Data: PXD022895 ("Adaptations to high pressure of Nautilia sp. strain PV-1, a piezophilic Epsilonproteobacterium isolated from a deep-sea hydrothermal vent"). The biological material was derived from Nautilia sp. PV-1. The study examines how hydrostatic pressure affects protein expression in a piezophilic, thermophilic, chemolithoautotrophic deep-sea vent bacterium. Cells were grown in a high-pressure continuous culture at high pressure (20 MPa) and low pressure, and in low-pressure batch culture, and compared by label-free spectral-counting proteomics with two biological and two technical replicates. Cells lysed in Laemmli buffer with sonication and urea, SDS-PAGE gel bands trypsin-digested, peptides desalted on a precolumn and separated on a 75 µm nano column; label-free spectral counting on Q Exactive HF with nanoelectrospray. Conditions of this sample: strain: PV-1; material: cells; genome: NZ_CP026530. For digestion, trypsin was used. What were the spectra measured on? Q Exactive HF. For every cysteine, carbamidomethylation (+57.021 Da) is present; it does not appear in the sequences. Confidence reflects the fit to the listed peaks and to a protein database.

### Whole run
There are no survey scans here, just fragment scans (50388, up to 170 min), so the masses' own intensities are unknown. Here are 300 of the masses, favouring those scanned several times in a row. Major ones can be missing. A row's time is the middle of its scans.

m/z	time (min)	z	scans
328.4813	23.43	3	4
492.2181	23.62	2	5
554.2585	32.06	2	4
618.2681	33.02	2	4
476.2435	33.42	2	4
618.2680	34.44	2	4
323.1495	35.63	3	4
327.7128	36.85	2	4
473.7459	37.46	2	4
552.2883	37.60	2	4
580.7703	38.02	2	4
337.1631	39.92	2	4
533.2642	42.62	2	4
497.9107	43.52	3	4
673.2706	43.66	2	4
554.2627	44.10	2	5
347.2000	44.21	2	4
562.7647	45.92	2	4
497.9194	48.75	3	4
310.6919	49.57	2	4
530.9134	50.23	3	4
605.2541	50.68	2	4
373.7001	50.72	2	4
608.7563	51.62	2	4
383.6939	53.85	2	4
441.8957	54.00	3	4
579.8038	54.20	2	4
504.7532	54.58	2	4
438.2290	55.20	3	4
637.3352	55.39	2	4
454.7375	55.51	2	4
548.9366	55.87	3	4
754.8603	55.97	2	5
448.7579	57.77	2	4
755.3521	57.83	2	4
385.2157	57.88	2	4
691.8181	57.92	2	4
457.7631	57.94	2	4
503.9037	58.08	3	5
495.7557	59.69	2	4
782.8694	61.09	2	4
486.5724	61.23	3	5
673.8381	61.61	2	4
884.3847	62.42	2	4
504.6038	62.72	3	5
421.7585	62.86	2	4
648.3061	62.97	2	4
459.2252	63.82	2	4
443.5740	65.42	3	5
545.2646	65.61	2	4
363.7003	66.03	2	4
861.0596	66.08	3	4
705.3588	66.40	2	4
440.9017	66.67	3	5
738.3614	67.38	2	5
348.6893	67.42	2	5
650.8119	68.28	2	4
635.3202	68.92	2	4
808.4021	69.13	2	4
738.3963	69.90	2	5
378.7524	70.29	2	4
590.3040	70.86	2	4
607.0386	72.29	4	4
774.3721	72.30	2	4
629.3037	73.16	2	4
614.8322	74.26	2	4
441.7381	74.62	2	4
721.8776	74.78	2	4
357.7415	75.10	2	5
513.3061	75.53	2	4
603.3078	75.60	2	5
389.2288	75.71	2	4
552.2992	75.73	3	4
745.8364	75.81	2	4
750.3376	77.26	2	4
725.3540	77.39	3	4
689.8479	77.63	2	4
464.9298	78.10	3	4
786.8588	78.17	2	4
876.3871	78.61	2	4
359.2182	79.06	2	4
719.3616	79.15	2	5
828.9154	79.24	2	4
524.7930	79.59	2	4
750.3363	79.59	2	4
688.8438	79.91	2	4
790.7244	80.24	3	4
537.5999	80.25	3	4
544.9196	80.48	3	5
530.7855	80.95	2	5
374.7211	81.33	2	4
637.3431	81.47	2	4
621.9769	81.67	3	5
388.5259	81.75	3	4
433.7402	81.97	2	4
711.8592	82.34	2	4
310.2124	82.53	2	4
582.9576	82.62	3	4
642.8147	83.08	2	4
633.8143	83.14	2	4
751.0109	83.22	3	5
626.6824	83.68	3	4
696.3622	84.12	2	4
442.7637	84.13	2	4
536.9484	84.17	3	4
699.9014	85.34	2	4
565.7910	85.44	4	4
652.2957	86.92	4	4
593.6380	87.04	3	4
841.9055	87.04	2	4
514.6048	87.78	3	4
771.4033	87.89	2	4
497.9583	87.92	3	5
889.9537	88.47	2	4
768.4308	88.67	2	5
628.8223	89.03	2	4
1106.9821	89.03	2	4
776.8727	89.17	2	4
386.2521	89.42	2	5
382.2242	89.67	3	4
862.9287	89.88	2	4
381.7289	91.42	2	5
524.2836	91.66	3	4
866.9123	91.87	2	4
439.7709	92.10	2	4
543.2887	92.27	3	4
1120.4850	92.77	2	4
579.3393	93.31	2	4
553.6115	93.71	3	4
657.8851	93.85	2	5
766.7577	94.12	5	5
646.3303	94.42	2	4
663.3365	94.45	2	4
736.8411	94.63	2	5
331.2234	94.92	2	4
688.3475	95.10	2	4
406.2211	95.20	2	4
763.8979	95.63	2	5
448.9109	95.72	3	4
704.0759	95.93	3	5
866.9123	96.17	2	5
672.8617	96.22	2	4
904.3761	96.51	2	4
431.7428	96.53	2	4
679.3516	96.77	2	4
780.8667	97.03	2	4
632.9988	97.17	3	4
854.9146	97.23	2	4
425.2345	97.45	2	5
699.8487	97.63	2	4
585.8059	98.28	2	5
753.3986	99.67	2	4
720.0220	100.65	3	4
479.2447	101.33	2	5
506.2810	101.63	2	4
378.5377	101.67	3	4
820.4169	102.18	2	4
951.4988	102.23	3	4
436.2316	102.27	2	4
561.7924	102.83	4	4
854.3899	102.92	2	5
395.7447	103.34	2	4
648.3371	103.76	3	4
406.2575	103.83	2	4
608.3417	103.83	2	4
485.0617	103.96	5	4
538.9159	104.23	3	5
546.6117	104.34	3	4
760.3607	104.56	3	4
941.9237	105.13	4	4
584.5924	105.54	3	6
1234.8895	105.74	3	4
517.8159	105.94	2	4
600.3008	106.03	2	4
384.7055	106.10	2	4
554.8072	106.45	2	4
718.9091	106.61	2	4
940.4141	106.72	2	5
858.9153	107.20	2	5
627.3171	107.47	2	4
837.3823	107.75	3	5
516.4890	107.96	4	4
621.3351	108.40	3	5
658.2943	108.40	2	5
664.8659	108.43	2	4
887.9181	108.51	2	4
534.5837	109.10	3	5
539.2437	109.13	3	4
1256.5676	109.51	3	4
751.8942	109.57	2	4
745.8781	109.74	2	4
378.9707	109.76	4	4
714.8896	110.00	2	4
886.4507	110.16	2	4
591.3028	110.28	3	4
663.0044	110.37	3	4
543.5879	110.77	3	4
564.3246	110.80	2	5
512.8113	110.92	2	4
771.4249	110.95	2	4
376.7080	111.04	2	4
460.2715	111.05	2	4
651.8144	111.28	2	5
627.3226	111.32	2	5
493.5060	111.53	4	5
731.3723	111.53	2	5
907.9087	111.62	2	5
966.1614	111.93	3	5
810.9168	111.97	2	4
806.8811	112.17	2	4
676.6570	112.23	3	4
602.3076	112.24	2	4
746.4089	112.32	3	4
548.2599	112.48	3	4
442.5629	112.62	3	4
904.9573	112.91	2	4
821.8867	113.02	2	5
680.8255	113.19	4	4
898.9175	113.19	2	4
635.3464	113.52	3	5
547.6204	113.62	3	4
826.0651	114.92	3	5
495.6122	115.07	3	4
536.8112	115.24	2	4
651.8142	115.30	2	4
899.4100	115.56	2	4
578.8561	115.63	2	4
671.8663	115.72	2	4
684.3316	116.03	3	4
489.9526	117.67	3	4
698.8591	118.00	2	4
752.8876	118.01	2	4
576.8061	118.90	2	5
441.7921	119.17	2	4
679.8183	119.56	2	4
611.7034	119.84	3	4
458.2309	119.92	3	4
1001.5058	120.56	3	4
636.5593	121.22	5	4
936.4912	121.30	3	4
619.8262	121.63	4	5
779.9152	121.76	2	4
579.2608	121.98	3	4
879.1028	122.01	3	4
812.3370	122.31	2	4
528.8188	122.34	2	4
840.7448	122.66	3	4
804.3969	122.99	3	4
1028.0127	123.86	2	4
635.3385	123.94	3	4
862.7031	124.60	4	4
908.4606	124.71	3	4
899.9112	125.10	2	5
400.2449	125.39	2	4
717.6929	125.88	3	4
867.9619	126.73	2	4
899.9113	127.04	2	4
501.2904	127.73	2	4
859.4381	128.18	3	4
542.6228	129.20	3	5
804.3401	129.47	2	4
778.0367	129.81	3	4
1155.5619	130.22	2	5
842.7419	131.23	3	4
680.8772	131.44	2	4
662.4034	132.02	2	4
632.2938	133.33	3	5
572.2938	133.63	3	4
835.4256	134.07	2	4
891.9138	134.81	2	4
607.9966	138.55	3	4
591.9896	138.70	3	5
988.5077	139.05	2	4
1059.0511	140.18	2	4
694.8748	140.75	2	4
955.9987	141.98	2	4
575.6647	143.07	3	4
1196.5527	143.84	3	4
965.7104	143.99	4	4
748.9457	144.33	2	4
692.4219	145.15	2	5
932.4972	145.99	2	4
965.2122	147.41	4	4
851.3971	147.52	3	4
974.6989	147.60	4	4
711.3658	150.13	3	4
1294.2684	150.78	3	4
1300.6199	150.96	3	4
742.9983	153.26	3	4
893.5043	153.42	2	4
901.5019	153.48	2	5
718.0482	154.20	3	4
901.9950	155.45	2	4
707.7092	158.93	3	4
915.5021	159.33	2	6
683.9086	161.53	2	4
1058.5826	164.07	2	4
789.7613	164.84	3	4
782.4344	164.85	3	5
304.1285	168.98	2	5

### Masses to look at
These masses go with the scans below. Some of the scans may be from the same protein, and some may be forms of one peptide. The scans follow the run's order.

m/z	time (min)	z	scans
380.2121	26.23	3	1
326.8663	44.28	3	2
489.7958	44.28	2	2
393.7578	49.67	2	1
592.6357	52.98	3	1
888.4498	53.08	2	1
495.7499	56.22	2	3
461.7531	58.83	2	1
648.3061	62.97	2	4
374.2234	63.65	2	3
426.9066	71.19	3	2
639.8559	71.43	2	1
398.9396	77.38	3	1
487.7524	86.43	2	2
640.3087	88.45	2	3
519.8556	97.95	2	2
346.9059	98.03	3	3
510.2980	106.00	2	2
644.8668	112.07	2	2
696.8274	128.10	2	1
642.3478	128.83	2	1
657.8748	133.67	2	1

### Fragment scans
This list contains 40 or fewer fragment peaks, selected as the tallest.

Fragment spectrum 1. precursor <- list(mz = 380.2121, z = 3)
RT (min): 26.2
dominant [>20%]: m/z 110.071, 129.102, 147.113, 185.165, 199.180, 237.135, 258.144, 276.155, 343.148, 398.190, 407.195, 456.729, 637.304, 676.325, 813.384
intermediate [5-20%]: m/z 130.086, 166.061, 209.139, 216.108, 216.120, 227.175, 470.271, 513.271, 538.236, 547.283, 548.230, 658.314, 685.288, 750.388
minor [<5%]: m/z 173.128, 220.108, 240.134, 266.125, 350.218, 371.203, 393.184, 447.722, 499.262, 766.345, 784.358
Leading candidate: LIVHERDEK - almost certain, 99%
From: DNA-directed RNA polymerase subunit beta (rpoB, B9L7J6, Nautilia profundicola)
Peak annotations: 407.195: y(6)++, 199.180: a(2), 456.729: y(7)++, 129.102: y(1)-H2O, 676.325: y(5), 110.071: imm(H), 813.384: y(6), 258.144: y(2)-H2O, 147.113: y(1), 237.135: internal-VH, 276.155: y(2), 398.190: y(6)-H2O++, 130.086: y(1)-NH3, 538.236: internal-HERD, 513.271: y(8)++, 227.175: b(2), 658.314: y(5)-H2O, 547.283: y(4), 209.139: internal-VH-CO, 447.722: y(7)-H2O++, 350.218: internal-IVH

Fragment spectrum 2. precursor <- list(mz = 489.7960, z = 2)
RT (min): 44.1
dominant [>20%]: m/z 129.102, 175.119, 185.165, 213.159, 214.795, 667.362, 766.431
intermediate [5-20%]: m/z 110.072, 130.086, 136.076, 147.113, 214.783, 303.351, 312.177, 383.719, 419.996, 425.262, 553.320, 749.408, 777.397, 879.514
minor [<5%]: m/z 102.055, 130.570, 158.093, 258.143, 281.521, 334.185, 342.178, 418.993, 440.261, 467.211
Leading candidate: VIVNQLHR - almost certain, 99%
From: DNA-directed RNA polymerase subunit beta (rpoB, B9L7J6, Nautilia profundicola)
Peak annotations: 766.431: y(6), 185.165: a(2), 667.362: y(5), 213.159: b(2), 175.119: y(1), 383.719: y(6)++, 553.320: y(4), 749.408: y(6)-NH3, 425.262: y(3), 312.177: y(2), 110.072: imm(H), 879.514: y(7), 158.093: y(1)-NH3, 440.261: y(7)++, 334.185: y(5)++, 342.178: internal-VNQ

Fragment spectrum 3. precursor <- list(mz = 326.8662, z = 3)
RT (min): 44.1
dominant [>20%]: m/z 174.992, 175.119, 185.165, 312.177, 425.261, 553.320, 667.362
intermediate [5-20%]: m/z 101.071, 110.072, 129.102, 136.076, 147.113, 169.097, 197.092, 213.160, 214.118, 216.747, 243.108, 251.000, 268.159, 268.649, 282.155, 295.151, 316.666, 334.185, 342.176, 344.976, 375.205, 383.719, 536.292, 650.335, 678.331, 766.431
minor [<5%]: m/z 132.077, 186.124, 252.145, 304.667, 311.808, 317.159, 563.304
The same neutral mass as scan 2, in a different charge state and at about the same time. The peaks in common include scan 2's y(1), y(2), y(3), y(4), y(5), y(5)++, y(6) and y(6)++.
Leading candidate: VIVNQLHR - almost certain, 99%
From: DNA-directed RNA polymerase subunit beta (rpoB, B9L7J6, Nautilia profundicola)
Peak annotations: 185.165: a(2), 667.362: y(5), 175.119: y(1), 553.320: y(4), 425.261: y(3), 312.177: y(2), 334.185: y(5)++, 650.335: y(5)-NH3, 213.160: b(2), 766.431: y(6), 383.719: y(6)++, 243.108: internal-NQ, 214.118: internal-VN, 536.292: y(4)-NH3, 295.151: y(2)-NH3, 268.649: y(4)-NH3++, 375.205: y(6)-NH3++, 342.176: internal-VNQ, 110.072: imm(H), 101.071: imm(Q), 186.124: internal-VN-CO

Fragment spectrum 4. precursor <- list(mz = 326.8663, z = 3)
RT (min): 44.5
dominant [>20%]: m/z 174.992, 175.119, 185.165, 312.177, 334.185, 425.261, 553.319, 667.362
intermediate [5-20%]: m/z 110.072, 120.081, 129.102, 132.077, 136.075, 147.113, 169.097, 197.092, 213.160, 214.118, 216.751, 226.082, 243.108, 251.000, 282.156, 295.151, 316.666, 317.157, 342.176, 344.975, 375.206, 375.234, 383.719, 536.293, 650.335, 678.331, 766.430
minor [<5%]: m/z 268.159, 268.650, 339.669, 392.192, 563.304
The same precursor as scan 3 and at about the same time. Shared peaks include scan 3's y(1), y(2), y(3), y(4), y(5), y(5)++, y(6) and y(6)++.
Leading candidate: VIVNQLHR - almost certain, 99%
From: DNA-directed RNA polymerase subunit beta (rpoB, B9L7J6, Nautilia profundicola)
Peak annotations: 667.362: y(5), 185.165: a(2), 175.119: y(1), 553.319: y(4), 312.177: y(2), 425.261: y(3), 334.185: y(5)++, 213.160: b(2), 766.430: y(6), 650.335: y(5)-NH3, 383.719: y(6)++, 214.118: internal-VN, 243.108: internal-NQ, 536.293: y(4)-NH3, 375.206: y(6)-NH3++, 342.176: internal-VNQ, 110.072: imm(H), 295.151: y(2)-NH3, 268.650: y(4)-NH3++

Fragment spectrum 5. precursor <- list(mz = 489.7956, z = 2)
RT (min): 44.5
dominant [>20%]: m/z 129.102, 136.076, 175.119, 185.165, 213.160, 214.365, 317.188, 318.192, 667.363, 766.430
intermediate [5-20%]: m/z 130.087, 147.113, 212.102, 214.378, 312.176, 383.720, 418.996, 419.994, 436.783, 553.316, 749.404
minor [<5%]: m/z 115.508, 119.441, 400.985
Same neutral mass as scan 3, in a different charge state and at about the same time. Recurring here: scan 3's b(2), y(1), y(2), y(4), y(5), y(6) and y(6)++.
Leading candidate: VIVNQLHR - almost certain, 99%
From: DNA-directed RNA polymerase subunit beta (rpoB, B9L7J6, Nautilia profundicola)
Peak annotations: 766.430: y(6), 185.165: a(2), 667.363: y(5), 175.119: y(1), 213.160: b(2), 383.720: y(6)++, 553.316: y(4), 312.176: y(2), 749.404: y(6)-NH3

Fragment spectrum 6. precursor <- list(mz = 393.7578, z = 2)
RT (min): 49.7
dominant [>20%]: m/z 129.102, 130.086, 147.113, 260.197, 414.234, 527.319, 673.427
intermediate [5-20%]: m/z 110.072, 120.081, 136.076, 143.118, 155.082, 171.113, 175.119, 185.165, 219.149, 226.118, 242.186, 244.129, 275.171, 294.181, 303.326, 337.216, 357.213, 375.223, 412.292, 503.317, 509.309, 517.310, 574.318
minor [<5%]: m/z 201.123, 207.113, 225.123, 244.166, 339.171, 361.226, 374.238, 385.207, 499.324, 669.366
Leading candidate: IGIKDIK - almost certain, 99%
From: DNA-directed RNA polymerase subunit beta (rpoB, B9L7J6, Nautilia profundicola)
Peak annotations: 129.102: y(1)-H2O, 147.113: y(1), 260.197: y(2), 673.427: y(6), 527.319: b(5), 130.086: y(1)-NH3, 414.234: internal-GIKD, 509.309: b(5)-H2O, 503.317: y(4), 357.213: y(3)-H2O, 143.118: a(2), 375.223: y(3), 242.186: y(2)-H2O, 337.216: y(6)++, 171.113: b(2), 412.292: b(4), 244.129: internal-KD, 499.324: a(5)

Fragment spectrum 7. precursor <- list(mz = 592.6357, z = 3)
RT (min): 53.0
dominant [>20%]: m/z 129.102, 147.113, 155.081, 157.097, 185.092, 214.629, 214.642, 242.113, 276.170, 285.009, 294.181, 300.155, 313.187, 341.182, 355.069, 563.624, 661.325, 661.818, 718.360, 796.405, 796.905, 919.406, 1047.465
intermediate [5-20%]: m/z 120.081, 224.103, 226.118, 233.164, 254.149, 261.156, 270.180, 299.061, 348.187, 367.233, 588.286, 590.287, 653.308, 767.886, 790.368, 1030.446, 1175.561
Leading candidate: SPGVIFKQEEAQNSNK - almost certain, 99%
From: DNA-directed RNA polymerase subunit beta (rpoB, B9L7J6, Nautilia profundicola)
Peak annotations: 129.102: y(1)-H2O, 157.097: a(2), 242.113: b(3), 185.092: b(2), 796.905: y(14)++ isotope, 718.360: y(12)++, 276.170: internal-FK, 661.325: y(6), 313.187: a(4), 661.818: y(11)++, 919.406: y(8), 563.624: y(15)+++, 796.405: y(14)++, 147.113: y(1), 1047.465: y(9), 155.081: internal-PG, 341.182: b(4), 254.149: internal-PGV, 1030.446: y(9)-NH3, 1175.561: y(10), 653.308: y(11)-NH3++, 588.286: y(10)++, 590.287: y(5), 270.180: internal-GVI, 790.368: y(7), 261.156: y(2), 367.233: internal-PGVI, 120.081: imm(F), 348.187: y(3), 224.103: b(3)-H2O

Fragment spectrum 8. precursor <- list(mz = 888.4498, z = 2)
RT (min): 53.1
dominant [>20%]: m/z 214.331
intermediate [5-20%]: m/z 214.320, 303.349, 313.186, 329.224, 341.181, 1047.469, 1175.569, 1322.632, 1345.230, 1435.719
Same neutral mass as scan 7, in a different charge state and at about the same time. The peaks in common include scan 7's b(4), y(9) and y(10).
Leading candidate: SPGVIFKQEEAQNSNK - highly likely, 90%
From: DNA-directed RNA polymerase subunit beta (rpoB, B9L7J6, Nautilia profundicola)
Peak annotations: 1047.469: y(9), 313.186: a(4), 1175.569: y(10), 1322.632: y(11), 1435.719: y(12), 341.181: b(4)

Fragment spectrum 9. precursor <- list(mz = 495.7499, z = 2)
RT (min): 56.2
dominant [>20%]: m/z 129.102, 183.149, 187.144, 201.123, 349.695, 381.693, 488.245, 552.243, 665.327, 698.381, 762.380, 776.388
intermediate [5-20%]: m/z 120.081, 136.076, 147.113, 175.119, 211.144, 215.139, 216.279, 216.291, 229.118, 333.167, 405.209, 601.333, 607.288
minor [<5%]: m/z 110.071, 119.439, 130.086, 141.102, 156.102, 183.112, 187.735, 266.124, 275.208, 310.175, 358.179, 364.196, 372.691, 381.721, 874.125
Leading candidate: DIPLM(ox)TER - almost certain, 99%
From: DNA-directed RNA polymerase subunit beta (rpoB, B9L7J6, Nautilia profundicola)
Peak annotations: 201.123: a(2), 381.693: y(6)++, 698.381: y(6)-CH4SO, 762.380: y(6), 552.243: y(4), 183.149: internal-IP-CO, 665.327: y(5), 349.695: y(6)-CH4SO++, 488.245: y(4)-CH4SO, 601.333: y(5)-CH4SO, 211.144: internal-IP, 405.209: y(3), 229.118: b(2), 175.119: y(1), 333.167: y(5)++, 358.179: internal-PLM(ox), 372.691: y(6)-H2O++

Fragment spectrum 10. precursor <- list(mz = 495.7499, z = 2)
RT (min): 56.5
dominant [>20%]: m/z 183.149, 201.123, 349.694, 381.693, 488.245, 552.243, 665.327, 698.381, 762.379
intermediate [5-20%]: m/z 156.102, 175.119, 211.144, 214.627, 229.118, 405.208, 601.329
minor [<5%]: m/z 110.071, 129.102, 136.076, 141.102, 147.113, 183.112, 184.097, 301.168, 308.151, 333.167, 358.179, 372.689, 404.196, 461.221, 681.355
Same precursor as scan 9 and at about the same time. Recurring here: that scan's b(2), y(1), y(3), y(4), y(5), y(5)++, y(6) and y(6)++.
Leading candidate: DIPLM(ox)TER - almost certain, 99%
From: DNA-directed RNA polymerase subunit beta (rpoB, B9L7J6, Nautilia profundicola)
Peak annotations: 201.123: a(2), 381.693: y(6)++, 698.381: y(6)-CH4SO, 762.379: y(6), 552.243: y(4), 183.149: internal-IP-CO, 665.327: y(5), 488.245: y(4)-CH4SO, 349.694: y(6)-CH4SO++, 601.329: y(5)-CH4SO, 211.144: internal-IP, 405.208: y(3), 175.119: y(1), 229.118: b(2), 333.167: y(5)++, 358.179: internal-PLM(ox), 372.689: y(6)-H2O++, 301.168: y(5)-CH4SO++

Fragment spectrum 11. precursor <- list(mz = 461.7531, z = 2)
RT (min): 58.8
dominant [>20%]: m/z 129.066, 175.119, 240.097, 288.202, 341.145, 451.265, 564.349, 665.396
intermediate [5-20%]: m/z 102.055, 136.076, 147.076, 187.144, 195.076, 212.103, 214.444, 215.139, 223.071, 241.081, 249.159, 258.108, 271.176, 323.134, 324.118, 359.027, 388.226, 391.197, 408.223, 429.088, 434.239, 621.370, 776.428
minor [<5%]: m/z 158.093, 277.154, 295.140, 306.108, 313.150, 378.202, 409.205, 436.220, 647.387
Leading candidate: EQTLYIR - almost certain, 99%
From: DNA-directed RNA polymerase subunit beta (rpoB, B9L7J6, Nautilia profundicola)
Peak annotations: 451.265: y(3), 665.396: y(5), 564.349: y(4), 175.119: y(1), 240.097: b(2)-H2O, 288.202: y(2), 341.145: b(3)-H2O, 187.144: internal-TL-CO, 776.428: y(6)-NH3, 136.076: imm(Y), 271.176: y(2)-NH3, 434.239: y(3)-NH3, 249.159: internal-LY-CO, 102.055: a(1), 258.108: b(2), 241.081: b(2)-NH3, 388.226: y(6)-H2O++, 215.139: internal-TL, 277.154: internal-LY, 378.202: internal-TLY, 647.387: y(5)-H2O, 158.093: y(1)-NH3

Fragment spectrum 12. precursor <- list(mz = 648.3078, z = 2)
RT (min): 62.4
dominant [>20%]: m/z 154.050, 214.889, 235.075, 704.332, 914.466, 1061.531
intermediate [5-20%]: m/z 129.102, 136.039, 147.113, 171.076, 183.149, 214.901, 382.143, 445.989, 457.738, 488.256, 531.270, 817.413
Leading candidate: SM(ox)FPITDAQNR - almost certain, 99%
From: DNA-directed RNA polymerase subunit beta (rpoB, B9L7J6, Nautilia profundicola)
Peak annotations: 914.466: y(8), 235.075: b(2), 1061.531: y(9), 704.332: y(6), 488.256: y(4), 382.143: b(3), 817.413: y(7), 531.270: y(9)++, 171.076: b(2)-CH4SO, 457.738: y(8)++

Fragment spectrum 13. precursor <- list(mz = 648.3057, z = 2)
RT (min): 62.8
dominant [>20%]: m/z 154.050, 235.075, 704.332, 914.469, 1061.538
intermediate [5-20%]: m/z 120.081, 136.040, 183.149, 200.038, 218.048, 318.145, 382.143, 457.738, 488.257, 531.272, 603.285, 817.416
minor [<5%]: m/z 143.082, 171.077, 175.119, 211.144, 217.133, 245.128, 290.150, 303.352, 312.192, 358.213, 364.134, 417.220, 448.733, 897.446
Same precursor as scan 12 and at about the same time. The peaks in common include scan 12's b(3), y(4), y(6), y(7), y(8), y(8)++, y(9) and y(9)++.
Leading candidate: SM(ox)FPITDAQNR - almost certain, 99%
From: DNA-directed RNA polymerase subunit beta (rpoB, B9L7J6, Nautilia profundicola)
Peak annotations: 914.469: y(8), 235.075: b(2), 1061.538: y(9), 704.332: y(6), 488.257: y(4), 817.416: y(7), 457.738: y(8)++, 382.143: b(3), 531.272: y(9)++, 318.145: b(3)-CH4SO, 603.285: y(5), 183.149: internal-PI-CO, 120.081: imm(F), 364.134: b(3)-H2O, 171.077: b(2)-CH4SO, 897.446: y(8)-NH3, 211.144: internal-PI, 217.133: internal-FP-CO, 245.128: internal-FP, 448.733: y(8)-H2O++, 175.119: y(1), 417.220: y(3), 312.192: internal-PIT, 358.213: internal-FPI

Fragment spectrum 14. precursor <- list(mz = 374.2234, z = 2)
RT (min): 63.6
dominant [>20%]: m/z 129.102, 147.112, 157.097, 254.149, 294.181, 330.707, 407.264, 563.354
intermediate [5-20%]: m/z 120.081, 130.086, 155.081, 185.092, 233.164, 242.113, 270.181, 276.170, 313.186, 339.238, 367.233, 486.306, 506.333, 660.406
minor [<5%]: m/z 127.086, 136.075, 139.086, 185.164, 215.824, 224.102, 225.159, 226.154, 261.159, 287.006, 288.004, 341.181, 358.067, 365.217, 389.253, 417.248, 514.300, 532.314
Against scan 8, this peptide measures about 1028.45 Da lighter. Shared peaks include that scan's b(4). Shifted by that mass: scan 8's y(10) to 147.112 (y(1) here), y(11) to 294.181 (y(2) here), y(12) to 407.264 (y(3) here).
Leading candidate: SPGVIFK - almost certain, 99%
From: DNA-directed RNA polymerase subunit beta (rpoB, B9L7J6, Nautilia profundicola)
Peak annotations: 330.707: y(6)++, 563.354: y(5), 157.097: a(2), 294.181: y(2), 147.112: y(1), 129.102: y(1)-H2O, 254.149: internal-PGV, 407.264: y(3), 270.181: internal-GVI, 130.086: y(1)-NH3, 185.092: b(2), 367.233: internal-PGVI, 660.406: y(6), 155.081: internal-PG, 120.081: imm(F), 242.113: b(3), 506.333: y(4), 276.170: y(2)-H2O, 313.186: a(4), 233.164: internal-IF-CO, 341.181: b(4), 224.102: b(3)-H2O, 514.300: internal-PGVIF, 389.253: y(3)-H2O, 261.159: internal-IF, 127.086: internal-PG-CO, 417.248: internal-GVIF, 365.217: parent-H2O++

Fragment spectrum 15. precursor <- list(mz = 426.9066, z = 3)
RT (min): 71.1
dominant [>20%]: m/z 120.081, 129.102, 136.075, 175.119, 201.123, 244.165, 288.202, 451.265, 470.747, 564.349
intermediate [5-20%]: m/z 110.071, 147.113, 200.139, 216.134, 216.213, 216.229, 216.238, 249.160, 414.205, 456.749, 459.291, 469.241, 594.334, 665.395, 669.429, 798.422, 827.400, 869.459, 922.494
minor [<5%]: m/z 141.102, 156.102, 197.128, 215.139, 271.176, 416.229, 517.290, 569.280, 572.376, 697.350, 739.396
Relative to scan 11, the neutral mass is about 356.21 Da heavier. Recurring here: that scan's y(1), y(2), y(3), y(4) and y(5).
Leading candidate: DIKEQTLYIR - almost certain, 99%
From: DNA-directed RNA polymerase subunit beta (rpoB, B9L7J6, Nautilia profundicola)
Peak annotations: 451.265: y(3), 201.123: a(2), 175.119: y(1), 564.349: y(4), 288.202: y(2), 136.075: imm(Y), 922.494: y(7), 665.395: y(5), 197.128: internal-TL-H2O, 271.176: y(2)-NH3, 697.350: b(6)-H2O, 517.290: y(8)-NH3++, 215.139: internal-TL

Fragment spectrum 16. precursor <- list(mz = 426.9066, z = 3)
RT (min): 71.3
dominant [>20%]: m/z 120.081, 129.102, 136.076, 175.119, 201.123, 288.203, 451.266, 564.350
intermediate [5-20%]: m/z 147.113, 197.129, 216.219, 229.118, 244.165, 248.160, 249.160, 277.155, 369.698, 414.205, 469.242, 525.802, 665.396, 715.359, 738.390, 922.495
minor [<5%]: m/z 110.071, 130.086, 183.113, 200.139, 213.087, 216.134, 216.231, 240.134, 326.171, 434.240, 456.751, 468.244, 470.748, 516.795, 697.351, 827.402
The same precursor as scan 15 and at about the same time. Recurring here: that scan's y(1), y(2), y(3), y(4), y(5) and y(7).
Leading candidate: DIKEQTLYIR - almost certain, 99%
From: DNA-directed RNA polymerase subunit beta (rpoB, B9L7J6, Nautilia profundicola)
Peak annotations: 451.266: y(3), 201.123: a(2), 175.119: y(1), 136.076: imm(Y), 564.350: y(4), 288.203: y(2), 249.160: internal-LY-CO, 277.155: internal-LY, 665.396: y(5), 229.118: b(2), 525.802: y(8)++, 922.495: y(7), 715.359: b(6), 516.795: y(8)-H2O++, 697.351: b(6)-H2O, 434.240: y(3)-NH3, 468.244: b(4)-H2O

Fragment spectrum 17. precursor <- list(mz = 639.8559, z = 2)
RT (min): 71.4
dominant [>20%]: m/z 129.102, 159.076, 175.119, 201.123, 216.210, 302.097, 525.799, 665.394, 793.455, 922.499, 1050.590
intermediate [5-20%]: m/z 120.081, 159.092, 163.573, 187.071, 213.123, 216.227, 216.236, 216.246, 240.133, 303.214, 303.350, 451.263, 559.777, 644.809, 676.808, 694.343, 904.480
Same neutral mass as scan 15, in a different charge state and at about the same time. Shared peaks include scan 15's y(1), y(3), y(5) and y(7).
Leading candidate: DIKEQTLYIR - almost certain, 99%
From: DNA-directed RNA polymerase subunit beta (rpoB, B9L7J6, Nautilia profundicola)
Peak annotations: 922.499: y(7), 525.799: y(8)++, 201.123: a(2), 793.455: y(6), 1050.590: y(8), 665.394: y(5), 175.119: y(1), 451.263: y(3), 904.480: y(7)-H2O

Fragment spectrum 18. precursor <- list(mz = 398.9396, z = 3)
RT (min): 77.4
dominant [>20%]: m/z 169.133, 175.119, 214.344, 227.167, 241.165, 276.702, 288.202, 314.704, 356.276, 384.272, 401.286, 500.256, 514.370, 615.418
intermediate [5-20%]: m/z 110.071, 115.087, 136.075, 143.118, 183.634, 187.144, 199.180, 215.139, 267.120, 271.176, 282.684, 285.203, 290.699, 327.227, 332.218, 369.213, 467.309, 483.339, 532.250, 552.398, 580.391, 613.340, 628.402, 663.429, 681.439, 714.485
Leading candidate: RKVPVTILLR - almost certain, 99%
From: DNA-directed RNA polymerase subunit beta (rpoB, B9L7J6, Nautilia profundicola)
Peak annotations: 615.418: y(5), 401.286: y(3), 514.370: y(4), 175.119: y(1), 241.165: b(4)++, 384.272: b(3), 288.202: y(2), 356.276: a(3), 187.144: internal-TI-CO, 290.699: b(5)++, 552.398: a(5), 271.176: y(2)-NH3, 714.485: y(6), 183.634: b(3)-H2O++, 681.439: b(6), 215.139: internal-TI, 580.391: b(5), 663.429: b(6)-H2O, 285.203: b(2), 332.218: b(6)-H2O++

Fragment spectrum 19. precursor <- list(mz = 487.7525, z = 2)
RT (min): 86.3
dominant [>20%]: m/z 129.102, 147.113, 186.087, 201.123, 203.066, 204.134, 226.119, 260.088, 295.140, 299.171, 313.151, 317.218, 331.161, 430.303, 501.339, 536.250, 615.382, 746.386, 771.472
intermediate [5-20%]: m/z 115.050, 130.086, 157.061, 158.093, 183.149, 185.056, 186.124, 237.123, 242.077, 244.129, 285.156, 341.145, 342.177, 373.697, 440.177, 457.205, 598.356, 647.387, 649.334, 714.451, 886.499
Relative to scan 9, the neutral mass is about 15.99 Da lighter. Shifted by that mass, divided by the ion's charge: scan 9's y(4) to 536.250, y(5) to 649.334, y(6) to 746.386, y(6)++ to 373.697.
Leading candidate: DIPLMTER - highly likely, 90%
From: DNA-directed RNA polymerase subunit beta (rpoB, B9L7J6, Nautilia profundicola)
Peak annotations: 746.386: y(6), 536.250: y(4), 201.123: a(2), 649.334: y(5), 373.697: y(6)++, 158.093: y(1)-NH3

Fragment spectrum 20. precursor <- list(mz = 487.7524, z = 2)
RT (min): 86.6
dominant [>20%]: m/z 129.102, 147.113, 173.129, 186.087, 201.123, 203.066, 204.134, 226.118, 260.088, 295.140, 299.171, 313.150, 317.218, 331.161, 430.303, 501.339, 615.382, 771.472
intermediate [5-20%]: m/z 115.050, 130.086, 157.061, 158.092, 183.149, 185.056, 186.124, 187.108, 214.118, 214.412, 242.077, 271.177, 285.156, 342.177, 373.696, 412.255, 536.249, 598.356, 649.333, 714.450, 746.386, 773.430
Same precursor as scan 19 and at about the same time. Shared peaks include scan 19's y(4), y(5), y(6) and y(6)++.
Leading candidate: DIPLMTER - highly likely, 90%
From: DNA-directed RNA polymerase subunit beta (rpoB, B9L7J6, Nautilia profundicola)
Peak annotations: 201.123: a(2), 746.386: y(6), 536.249: y(4), 649.333: y(5), 373.696: y(6)++, 158.092: y(1)-NH3

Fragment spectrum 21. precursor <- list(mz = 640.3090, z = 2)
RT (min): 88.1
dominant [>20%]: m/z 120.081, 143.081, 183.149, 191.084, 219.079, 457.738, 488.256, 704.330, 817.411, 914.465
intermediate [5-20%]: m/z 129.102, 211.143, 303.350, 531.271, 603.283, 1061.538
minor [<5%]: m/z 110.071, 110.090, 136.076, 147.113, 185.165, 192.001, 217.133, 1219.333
Relative to scan 13, this peptide measures about 15.99 Da lighter. The peaks in common include that scan's y(4), y(5), y(6), y(7), y(8), y(8)++, y(9) and y(9)++. Moved by the same mass: that scan's b(2) to 219.079.
Leading candidate: SMFPITDAQNR - almost certain, 99%
From: DNA-directed RNA polymerase subunit beta (rpoB, B9L7J6, Nautilia profundicola)
Peak annotations: 914.465: y(8), 704.330: y(6), 219.079: b(2), 120.081: imm(F), 457.738: y(8)++, 183.149: internal-PI-CO, 488.256: y(4), 191.084: a(2), 817.411: y(7), 603.283: y(5), 531.271: y(9)++, 211.143: internal-PI, 1061.538: y(9)

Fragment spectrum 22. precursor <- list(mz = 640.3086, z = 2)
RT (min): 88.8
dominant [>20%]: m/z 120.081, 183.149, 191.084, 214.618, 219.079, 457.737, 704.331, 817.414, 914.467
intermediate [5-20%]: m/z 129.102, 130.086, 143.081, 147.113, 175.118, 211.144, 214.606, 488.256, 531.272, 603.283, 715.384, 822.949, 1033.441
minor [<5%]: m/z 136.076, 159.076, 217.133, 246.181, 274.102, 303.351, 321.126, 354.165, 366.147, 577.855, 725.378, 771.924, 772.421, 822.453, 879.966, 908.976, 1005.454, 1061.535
Same precursor as scan 21. The peaks in common include scan 21's y(4), y(5), y(6), y(7), y(8), y(8)++, y(9) and y(9)++.
Leading candidate: SMFPITDAQNR - almost certain, 99%
From: DNA-directed RNA polymerase subunit beta (rpoB, B9L7J6, Nautilia profundicola)
Peak annotations: 914.467: y(8), 704.331: y(6), 219.079: b(2), 120.081: imm(F), 191.084: a(2), 183.149: internal-PI-CO, 457.737: y(8)++, 817.414: y(7), 488.256: y(4), 531.272: y(9)++, 211.144: internal-PI, 603.283: y(5), 175.118: y(1), 1061.535: y(9), 366.147: b(3)

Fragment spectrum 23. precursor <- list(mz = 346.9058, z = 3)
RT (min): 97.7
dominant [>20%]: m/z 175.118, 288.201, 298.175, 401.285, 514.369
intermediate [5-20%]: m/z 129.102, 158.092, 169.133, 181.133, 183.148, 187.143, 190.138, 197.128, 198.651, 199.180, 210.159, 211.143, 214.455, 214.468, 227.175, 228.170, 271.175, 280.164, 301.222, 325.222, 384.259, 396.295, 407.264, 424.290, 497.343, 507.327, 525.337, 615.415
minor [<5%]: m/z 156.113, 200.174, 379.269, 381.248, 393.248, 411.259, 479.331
Compared with scan 18, this peptide measures about 156.10 Da lighter. Recurring here: that scan's y(1), y(2), y(3), y(4) and y(5). Shifted by that mass: scan 18's b(3) to 228.170 (b(2) here), b(5) to 424.290 (b(4) here), b(6) to 525.337 (b(5) here).
Leading candidate: KVPVTILLR - almost certain, 99%
From: DNA-directed RNA polymerase subunit beta (rpoB, B9L7J6, Nautilia profundicola)
Peak annotations: 401.285: y(3), 175.118: y(1), 288.201: y(2), 514.369: y(4), 298.175: internal-PVT, 280.164: internal-PVT-H2O, 615.415: y(5), 424.290: b(4), 199.180: internal-IL-CO, 169.133: internal-VP-CO, 507.327: b(5)-H2O, 497.343: y(4)-NH3, 197.128: internal-VP, 271.175: y(2)-NH3, 227.175: internal-IL, 525.337: b(5), 325.222: b(3), 158.092: y(1)-NH3, 396.295: a(4), 407.264: b(4)-NH3, 228.170: b(2), 210.159: b(2)-H2O, 384.259: y(3)-NH3, 211.143: b(2)-NH3, 411.259: internal-PVTI, 200.174: a(2)

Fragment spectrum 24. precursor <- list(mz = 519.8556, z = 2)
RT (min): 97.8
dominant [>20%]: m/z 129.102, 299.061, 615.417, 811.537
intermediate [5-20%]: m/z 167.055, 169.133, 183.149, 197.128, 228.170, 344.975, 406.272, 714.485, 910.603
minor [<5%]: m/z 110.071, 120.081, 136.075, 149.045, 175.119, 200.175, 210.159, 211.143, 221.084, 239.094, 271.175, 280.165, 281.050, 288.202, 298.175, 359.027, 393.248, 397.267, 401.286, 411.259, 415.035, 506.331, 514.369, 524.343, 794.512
The same neutral mass as scan 23, at another charge and at about the same time. The peaks in common include that scan's b(2), y(1), y(2), y(3), y(4) and y(5).
Leading candidate: KVPVTILLR - almost certain, 99%
From: DNA-directed RNA polymerase subunit beta (rpoB, B9L7J6, Nautilia profundicola)
Peak annotations: 811.537: y(7), 615.417: y(5), 406.272: y(7)++, 169.133: internal-VP-CO, 714.485: y(6), 197.128: internal-VP, 910.603: y(8), 228.170: b(2), 397.267: y(7)-H2O++, 175.119: y(1), 514.369: y(4), 210.159: b(2)-H2O, 298.175: internal-PVT, 401.286: y(3), 411.259: internal-PVTI, 794.512: y(7)-NH3, 524.343: internal-PVTIL, 280.165: internal-PVT-H2O, 211.143: b(2)-NH3, 288.202: y(2), 271.175: y(2)-NH3, 200.175: a(2)

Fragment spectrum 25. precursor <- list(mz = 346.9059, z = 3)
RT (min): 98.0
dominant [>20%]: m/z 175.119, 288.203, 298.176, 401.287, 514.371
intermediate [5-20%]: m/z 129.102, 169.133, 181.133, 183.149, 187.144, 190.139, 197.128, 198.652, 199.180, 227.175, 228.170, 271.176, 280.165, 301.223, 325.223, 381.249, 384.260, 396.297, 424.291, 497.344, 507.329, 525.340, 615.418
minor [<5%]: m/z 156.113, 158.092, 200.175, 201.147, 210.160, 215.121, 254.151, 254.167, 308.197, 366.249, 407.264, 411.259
Same precursor as scan 23 and at about the same time. Recurring here: scan 23's b(3), b(4), b(5), y(1), y(2), y(3), y(4) and y(5).
Leading candidate: KVPVTILLR - almost certain, 99%
From: DNA-directed RNA polymerase subunit beta (rpoB, B9L7J6, Nautilia profundicola)
Peak annotations: 401.287: y(3), 288.203: y(2), 175.119: y(1), 514.371: y(4), 298.176: internal-PVT, 280.165: internal-PVT-H2O, 615.418: y(5), 199.180: internal-IL-CO, 424.291: b(4), 169.133: internal-VP-CO, 197.128: internal-VP, 271.176: y(2)-NH3, 497.344: y(4)-NH3, 507.329: b(5)-H2O, 227.175: internal-IL, 525.340: b(5), 325.223: b(3), 396.297: a(4), 384.260: y(3)-NH3, 228.170: b(2), 158.092: y(1)-NH3, 407.264: b(4)-NH3, 210.160: b(2)-H2O, 411.259: internal-PVTI, 201.147: y(3)++, 254.167: b(5)-H2O++, 200.175: a(2), 308.197: b(3)-NH3

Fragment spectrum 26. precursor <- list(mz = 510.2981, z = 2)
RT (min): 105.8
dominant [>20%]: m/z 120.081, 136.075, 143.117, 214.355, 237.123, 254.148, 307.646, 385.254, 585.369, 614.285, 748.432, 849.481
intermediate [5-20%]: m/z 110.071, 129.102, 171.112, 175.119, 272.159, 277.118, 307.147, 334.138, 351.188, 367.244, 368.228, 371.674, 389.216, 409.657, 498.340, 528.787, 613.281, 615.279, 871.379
Leading candidate: GLTYSIPIR - almost certain, 99%
From: DNA-directed RNA polymerase subunit beta (rpoB, B9L7J6, Nautilia profundicola)
Peak annotations: 585.369: y(5), 748.432: y(6), 143.117: a(2), 385.254: y(3), 849.481: y(7), 136.075: imm(Y), 254.148: b(3)-H2O, 171.112: b(2), 175.119: y(1), 368.228: y(3)-NH3, 272.159: b(3), 498.340: y(4), 367.244: y(3)-H2O

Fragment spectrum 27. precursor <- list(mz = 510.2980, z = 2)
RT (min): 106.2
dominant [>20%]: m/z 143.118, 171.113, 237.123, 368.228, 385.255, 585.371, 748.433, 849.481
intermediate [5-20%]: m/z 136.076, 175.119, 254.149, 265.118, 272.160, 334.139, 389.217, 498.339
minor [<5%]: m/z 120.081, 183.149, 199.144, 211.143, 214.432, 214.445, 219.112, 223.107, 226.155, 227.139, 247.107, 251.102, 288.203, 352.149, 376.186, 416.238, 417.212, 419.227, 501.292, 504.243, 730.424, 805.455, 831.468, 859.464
The same precursor as scan 26 and at about the same time. Recurring here: that scan's b(2), b(3), y(1), y(3), y(4), y(5), y(6) and y(7).
Leading candidate: GLTYSIPIR - almost certain, 99%
From: DNA-directed RNA polymerase subunit beta (rpoB, B9L7J6, Nautilia profundicola)
Peak annotations: 585.371: y(5), 748.433: y(6), 143.118: a(2), 385.255: y(3), 849.481: y(7), 237.123: internal-TY-CO, 171.113: b(2), 368.228: y(3)-NH3, 498.339: y(4), 175.119: y(1), 254.149: b(3)-H2O, 272.160: b(3), 136.076: imm(Y), 265.118: internal-TY, 334.139: internal-TYS-H2O, 416.238: y(7)-H2O++, 183.149: internal-IP-CO, 211.143: internal-IP, 352.149: internal-TYS, 831.468: y(7)-H2O, 730.424: y(6)-H2O, 247.107: internal-TY-H2O, 501.292: parent-H2O++, 417.212: b(4)-H2O, 504.243: b(5)-H2O, 251.102: internal-YS, 288.203: y(2), 223.107: internal-YS-CO

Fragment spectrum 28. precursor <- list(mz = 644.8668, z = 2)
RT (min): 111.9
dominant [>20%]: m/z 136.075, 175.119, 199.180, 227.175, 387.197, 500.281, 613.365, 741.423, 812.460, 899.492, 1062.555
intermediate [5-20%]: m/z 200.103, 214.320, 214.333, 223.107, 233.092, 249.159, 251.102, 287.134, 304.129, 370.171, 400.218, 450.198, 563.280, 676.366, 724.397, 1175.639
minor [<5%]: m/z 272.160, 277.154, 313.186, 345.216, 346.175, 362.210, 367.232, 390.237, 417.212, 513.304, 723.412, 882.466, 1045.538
Leading candidate: LLYSAQIIPDR - almost certain, 99%
From: DNA-directed RNA polymerase subunit beta (rpoB, B9L7J6, Nautilia profundicola)
Peak annotations: 1062.555: y(9), 899.492: y(8), 199.180: a(2), 387.197: y(3), 136.075: imm(Y), 227.175: b(2), 812.460: y(7), 613.365: y(5), 741.423: y(6), 500.281: y(4), 175.119: y(1), 370.171: y(3)-NH3, 251.102: internal-YS, 724.397: y(6)-NH3, 1175.639: y(10), 223.107: internal-YS-CO, 233.092: internal-YS-H2O, 249.159: internal-LY-CO, 287.134: internal-SAQ, 400.218: internal-SAQI, 676.366: b(6), 450.198: internal-YSAQ, 200.103: internal-AQ, 390.237: b(3), 277.154: internal-LY, 882.466: y(8)-NH3, 362.210: y(6)-H2O++, 723.412: y(6)-H2O, 313.186: internal-AQI, 1045.538: y(9)-NH3

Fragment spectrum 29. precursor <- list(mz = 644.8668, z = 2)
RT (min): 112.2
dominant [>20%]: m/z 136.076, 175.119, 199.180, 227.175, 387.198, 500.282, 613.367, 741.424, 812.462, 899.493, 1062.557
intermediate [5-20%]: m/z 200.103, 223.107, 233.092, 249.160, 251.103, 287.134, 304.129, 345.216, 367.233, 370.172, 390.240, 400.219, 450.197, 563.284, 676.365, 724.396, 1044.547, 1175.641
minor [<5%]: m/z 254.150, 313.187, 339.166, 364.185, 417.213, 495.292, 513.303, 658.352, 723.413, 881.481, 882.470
Same precursor as scan 28 and at about the same time. Recurring here: scan 28's y(3), y(4), y(5), y(6), y(7), y(8), y(9) and y(10).
Leading candidate: LLYSAQIIPDR - almost certain, 99%
From: DNA-directed RNA polymerase subunit beta (rpoB, B9L7J6, Nautilia profundicola)
Peak annotations: 1062.557: y(9), 899.493: y(8), 199.180: a(2), 387.198: y(3), 227.175: b(2), 136.076: imm(Y), 500.282: y(4), 741.424: y(6), 613.367: y(5), 812.462: y(7), 175.119: y(1), 370.172: y(3)-NH3, 724.396: y(6)-NH3, 676.365: b(6), 251.103: internal-YS, 1175.641: y(10), 450.197: internal-YSAQ, 400.219: internal-SAQI, 223.107: internal-YS-CO, 233.092: internal-YS-H2O, 200.103: internal-AQ, 287.134: internal-SAQ, 390.240: b(3), 1044.547: y(9)-H2O, 881.481: y(8)-H2O, 723.413: y(6)-H2O, 364.185: internal-LYS, 313.187: internal-AQI, 882.470: y(8)-NH3, 658.352: b(6)-H2O

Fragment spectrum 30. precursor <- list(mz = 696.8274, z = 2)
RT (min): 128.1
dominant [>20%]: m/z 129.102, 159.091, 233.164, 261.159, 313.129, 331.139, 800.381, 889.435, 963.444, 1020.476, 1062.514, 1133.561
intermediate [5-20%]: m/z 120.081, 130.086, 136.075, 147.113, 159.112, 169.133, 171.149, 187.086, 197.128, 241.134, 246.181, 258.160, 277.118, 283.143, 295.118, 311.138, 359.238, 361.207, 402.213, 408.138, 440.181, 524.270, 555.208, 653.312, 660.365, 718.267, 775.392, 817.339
Leading candidate: GSWVYFEYDVK - almost certain, 99%
From: DNA-directed RNA polymerase subunit beta (rpoB, B9L7J6, Nautilia profundicola)
Peak annotations: 159.091: imm(W), 313.129: b(3)-H2O, 963.444: y(7), 800.381: y(6), 331.139: b(3), 1062.514: y(8), 129.102: y(1)-H2O, 246.181: y(2), 524.270: y(4), 120.081: imm(F), 147.113: y(1), 136.075: imm(Y), 653.312: y(5), 361.207: y(3), 440.181: internal-YFE, 311.138: internal-YF, 283.143: internal-YF-CO, 130.086: y(1)-NH3, 555.208: internal-FEYD, 277.118: internal-FE, 408.138: internal-EYD
Another precursor seems to contribute: IFLMNDSVDLAR [z=2] - 261.159: b(2), 359.238: y(3), 660.365: y(6), 775.392: y(7), 889.435: y(8), 1020.476: y(9), 1133.561: y(10)

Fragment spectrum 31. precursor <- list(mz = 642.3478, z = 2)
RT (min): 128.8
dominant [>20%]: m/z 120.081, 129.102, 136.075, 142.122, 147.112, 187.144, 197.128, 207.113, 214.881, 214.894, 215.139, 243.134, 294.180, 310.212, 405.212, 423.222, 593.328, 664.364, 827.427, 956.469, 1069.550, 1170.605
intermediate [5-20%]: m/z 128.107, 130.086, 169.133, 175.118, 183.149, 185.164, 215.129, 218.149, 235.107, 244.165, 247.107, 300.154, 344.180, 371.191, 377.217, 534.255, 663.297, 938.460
Leading candidate: ITLEYAGIEFK - almost certain, 99%
From: DNA-directed RNA polymerase subunit beta (rpoB, B9L7J6, Nautilia profundicola)
Peak annotations: 827.427: y(7), 187.144: a(2), 215.139: b(2), 956.469: y(8), 1069.550: y(9), 120.081: imm(F), 664.364: y(6), 593.328: y(5), 197.128: b(2)-H2O, 129.102: y(1)-H2O, 294.180: y(2), 136.075: imm(Y), 1170.605: y(10), 405.212: y(3)-H2O, 207.113: internal-YA-CO, 243.134: internal-LE, 147.112: y(1), 310.212: b(3)-H2O, 423.222: y(3), 938.460: y(8)-H2O, 130.086: y(1)-NH3, 371.191: internal-AGIE, 344.180: internal-TLE, 300.154: internal-GIE, 235.107: internal-YA

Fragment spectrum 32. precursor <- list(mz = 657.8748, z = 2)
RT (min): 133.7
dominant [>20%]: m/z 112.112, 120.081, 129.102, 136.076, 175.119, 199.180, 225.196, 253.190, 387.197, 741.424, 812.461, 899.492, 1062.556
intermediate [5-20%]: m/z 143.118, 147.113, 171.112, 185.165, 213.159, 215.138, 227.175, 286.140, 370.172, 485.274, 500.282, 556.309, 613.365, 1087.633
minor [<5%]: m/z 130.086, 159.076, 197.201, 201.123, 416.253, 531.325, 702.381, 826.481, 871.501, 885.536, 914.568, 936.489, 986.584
Relative to scan 28, this peptide measures about 26.02 Da heavier. The peaks in common include scan 28's y(1), y(3), y(4), y(5), y(6), y(7), y(8) and y(9). Shifted by that mass: that scan's b(2) to 253.190, b(3) to 416.253, b(6) to 702.381.
Leading candidate: (+26)-LLYSAQIIPDR - highly likely, 85%; else anything else - less likely, 15%
From: DNA-directed RNA polymerase subunit beta (rpoB, B9L7J6, Nautilia profundicola)
Peak annotations: 225.196: a(2), 1062.556: y(9), 253.190: b(2), 899.492: y(8), 387.197: y(3), 112.112: a(1), 136.076: imm(Y), 175.119: y(1), 812.461: y(7), 199.180: internal-II-CO, 741.424: y(6), 500.282: y(4), 613.365: y(5), 485.274: b(4)-H2O, 556.309: b(5)-H2O, 227.175: internal-II, 370.172: y(3)-NH3, 416.253: b(3), 702.381: b(6), 159.076: internal-SA

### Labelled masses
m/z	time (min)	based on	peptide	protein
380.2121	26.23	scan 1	LIVHERDEK	rpoB
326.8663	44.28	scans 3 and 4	VIVNQLHR	rpoB
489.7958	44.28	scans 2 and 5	VIVNQLHR	rpoB
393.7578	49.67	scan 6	IGIKDIK	rpoB
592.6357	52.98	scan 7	SPGVIFKQEEAQNSNK	rpoB
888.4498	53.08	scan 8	SPGVIFKQEEAQNSNK	rpoB
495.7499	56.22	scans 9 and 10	DIPLM(ox)TER	rpoB
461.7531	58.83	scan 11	EQTLYIR	rpoB
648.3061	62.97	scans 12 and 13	SM(ox)FPITDAQNR	rpoB
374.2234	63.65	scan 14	SPGVIFK	rpoB
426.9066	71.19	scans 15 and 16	DIKEQTLYIR	rpoB
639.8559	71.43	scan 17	DIKEQTLYIR	rpoB
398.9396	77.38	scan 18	RKVPVTILLR	rpoB
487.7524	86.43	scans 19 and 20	DIPLMTER	rpoB
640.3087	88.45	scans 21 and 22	SMFPITDAQNR	rpoB
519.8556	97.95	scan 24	KVPVTILLR	rpoB
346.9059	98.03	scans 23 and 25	KVPVTILLR	rpoB
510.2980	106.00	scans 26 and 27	GLTYSIPIR	rpoB
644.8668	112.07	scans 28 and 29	LLYSAQIIPDR	rpoB
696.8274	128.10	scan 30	GSWVYFEYDVK	rpoB
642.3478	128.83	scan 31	ITLEYAGIEFK	rpoB
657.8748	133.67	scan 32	(+26)-LLYSAQIIPDR	rpoB

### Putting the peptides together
- Scans 1, 2, 3, 4, 5, 6, 7, 8, 9, 10, 11, 12, 13, 14, 15, 16, 17, 18, 19, 20, 21, 22, 23, 24, 25, 26, 27, 28, 29, 30, 31 and 32: 15 peptides of DNA-directed RNA polymerase subunit beta (rpoB, B9L7J6, Nautilia profundicola). These scans cover residues 55-76, 89-97, 102-110, 115-136, 147-192 and 203-212 of its 1379 residues.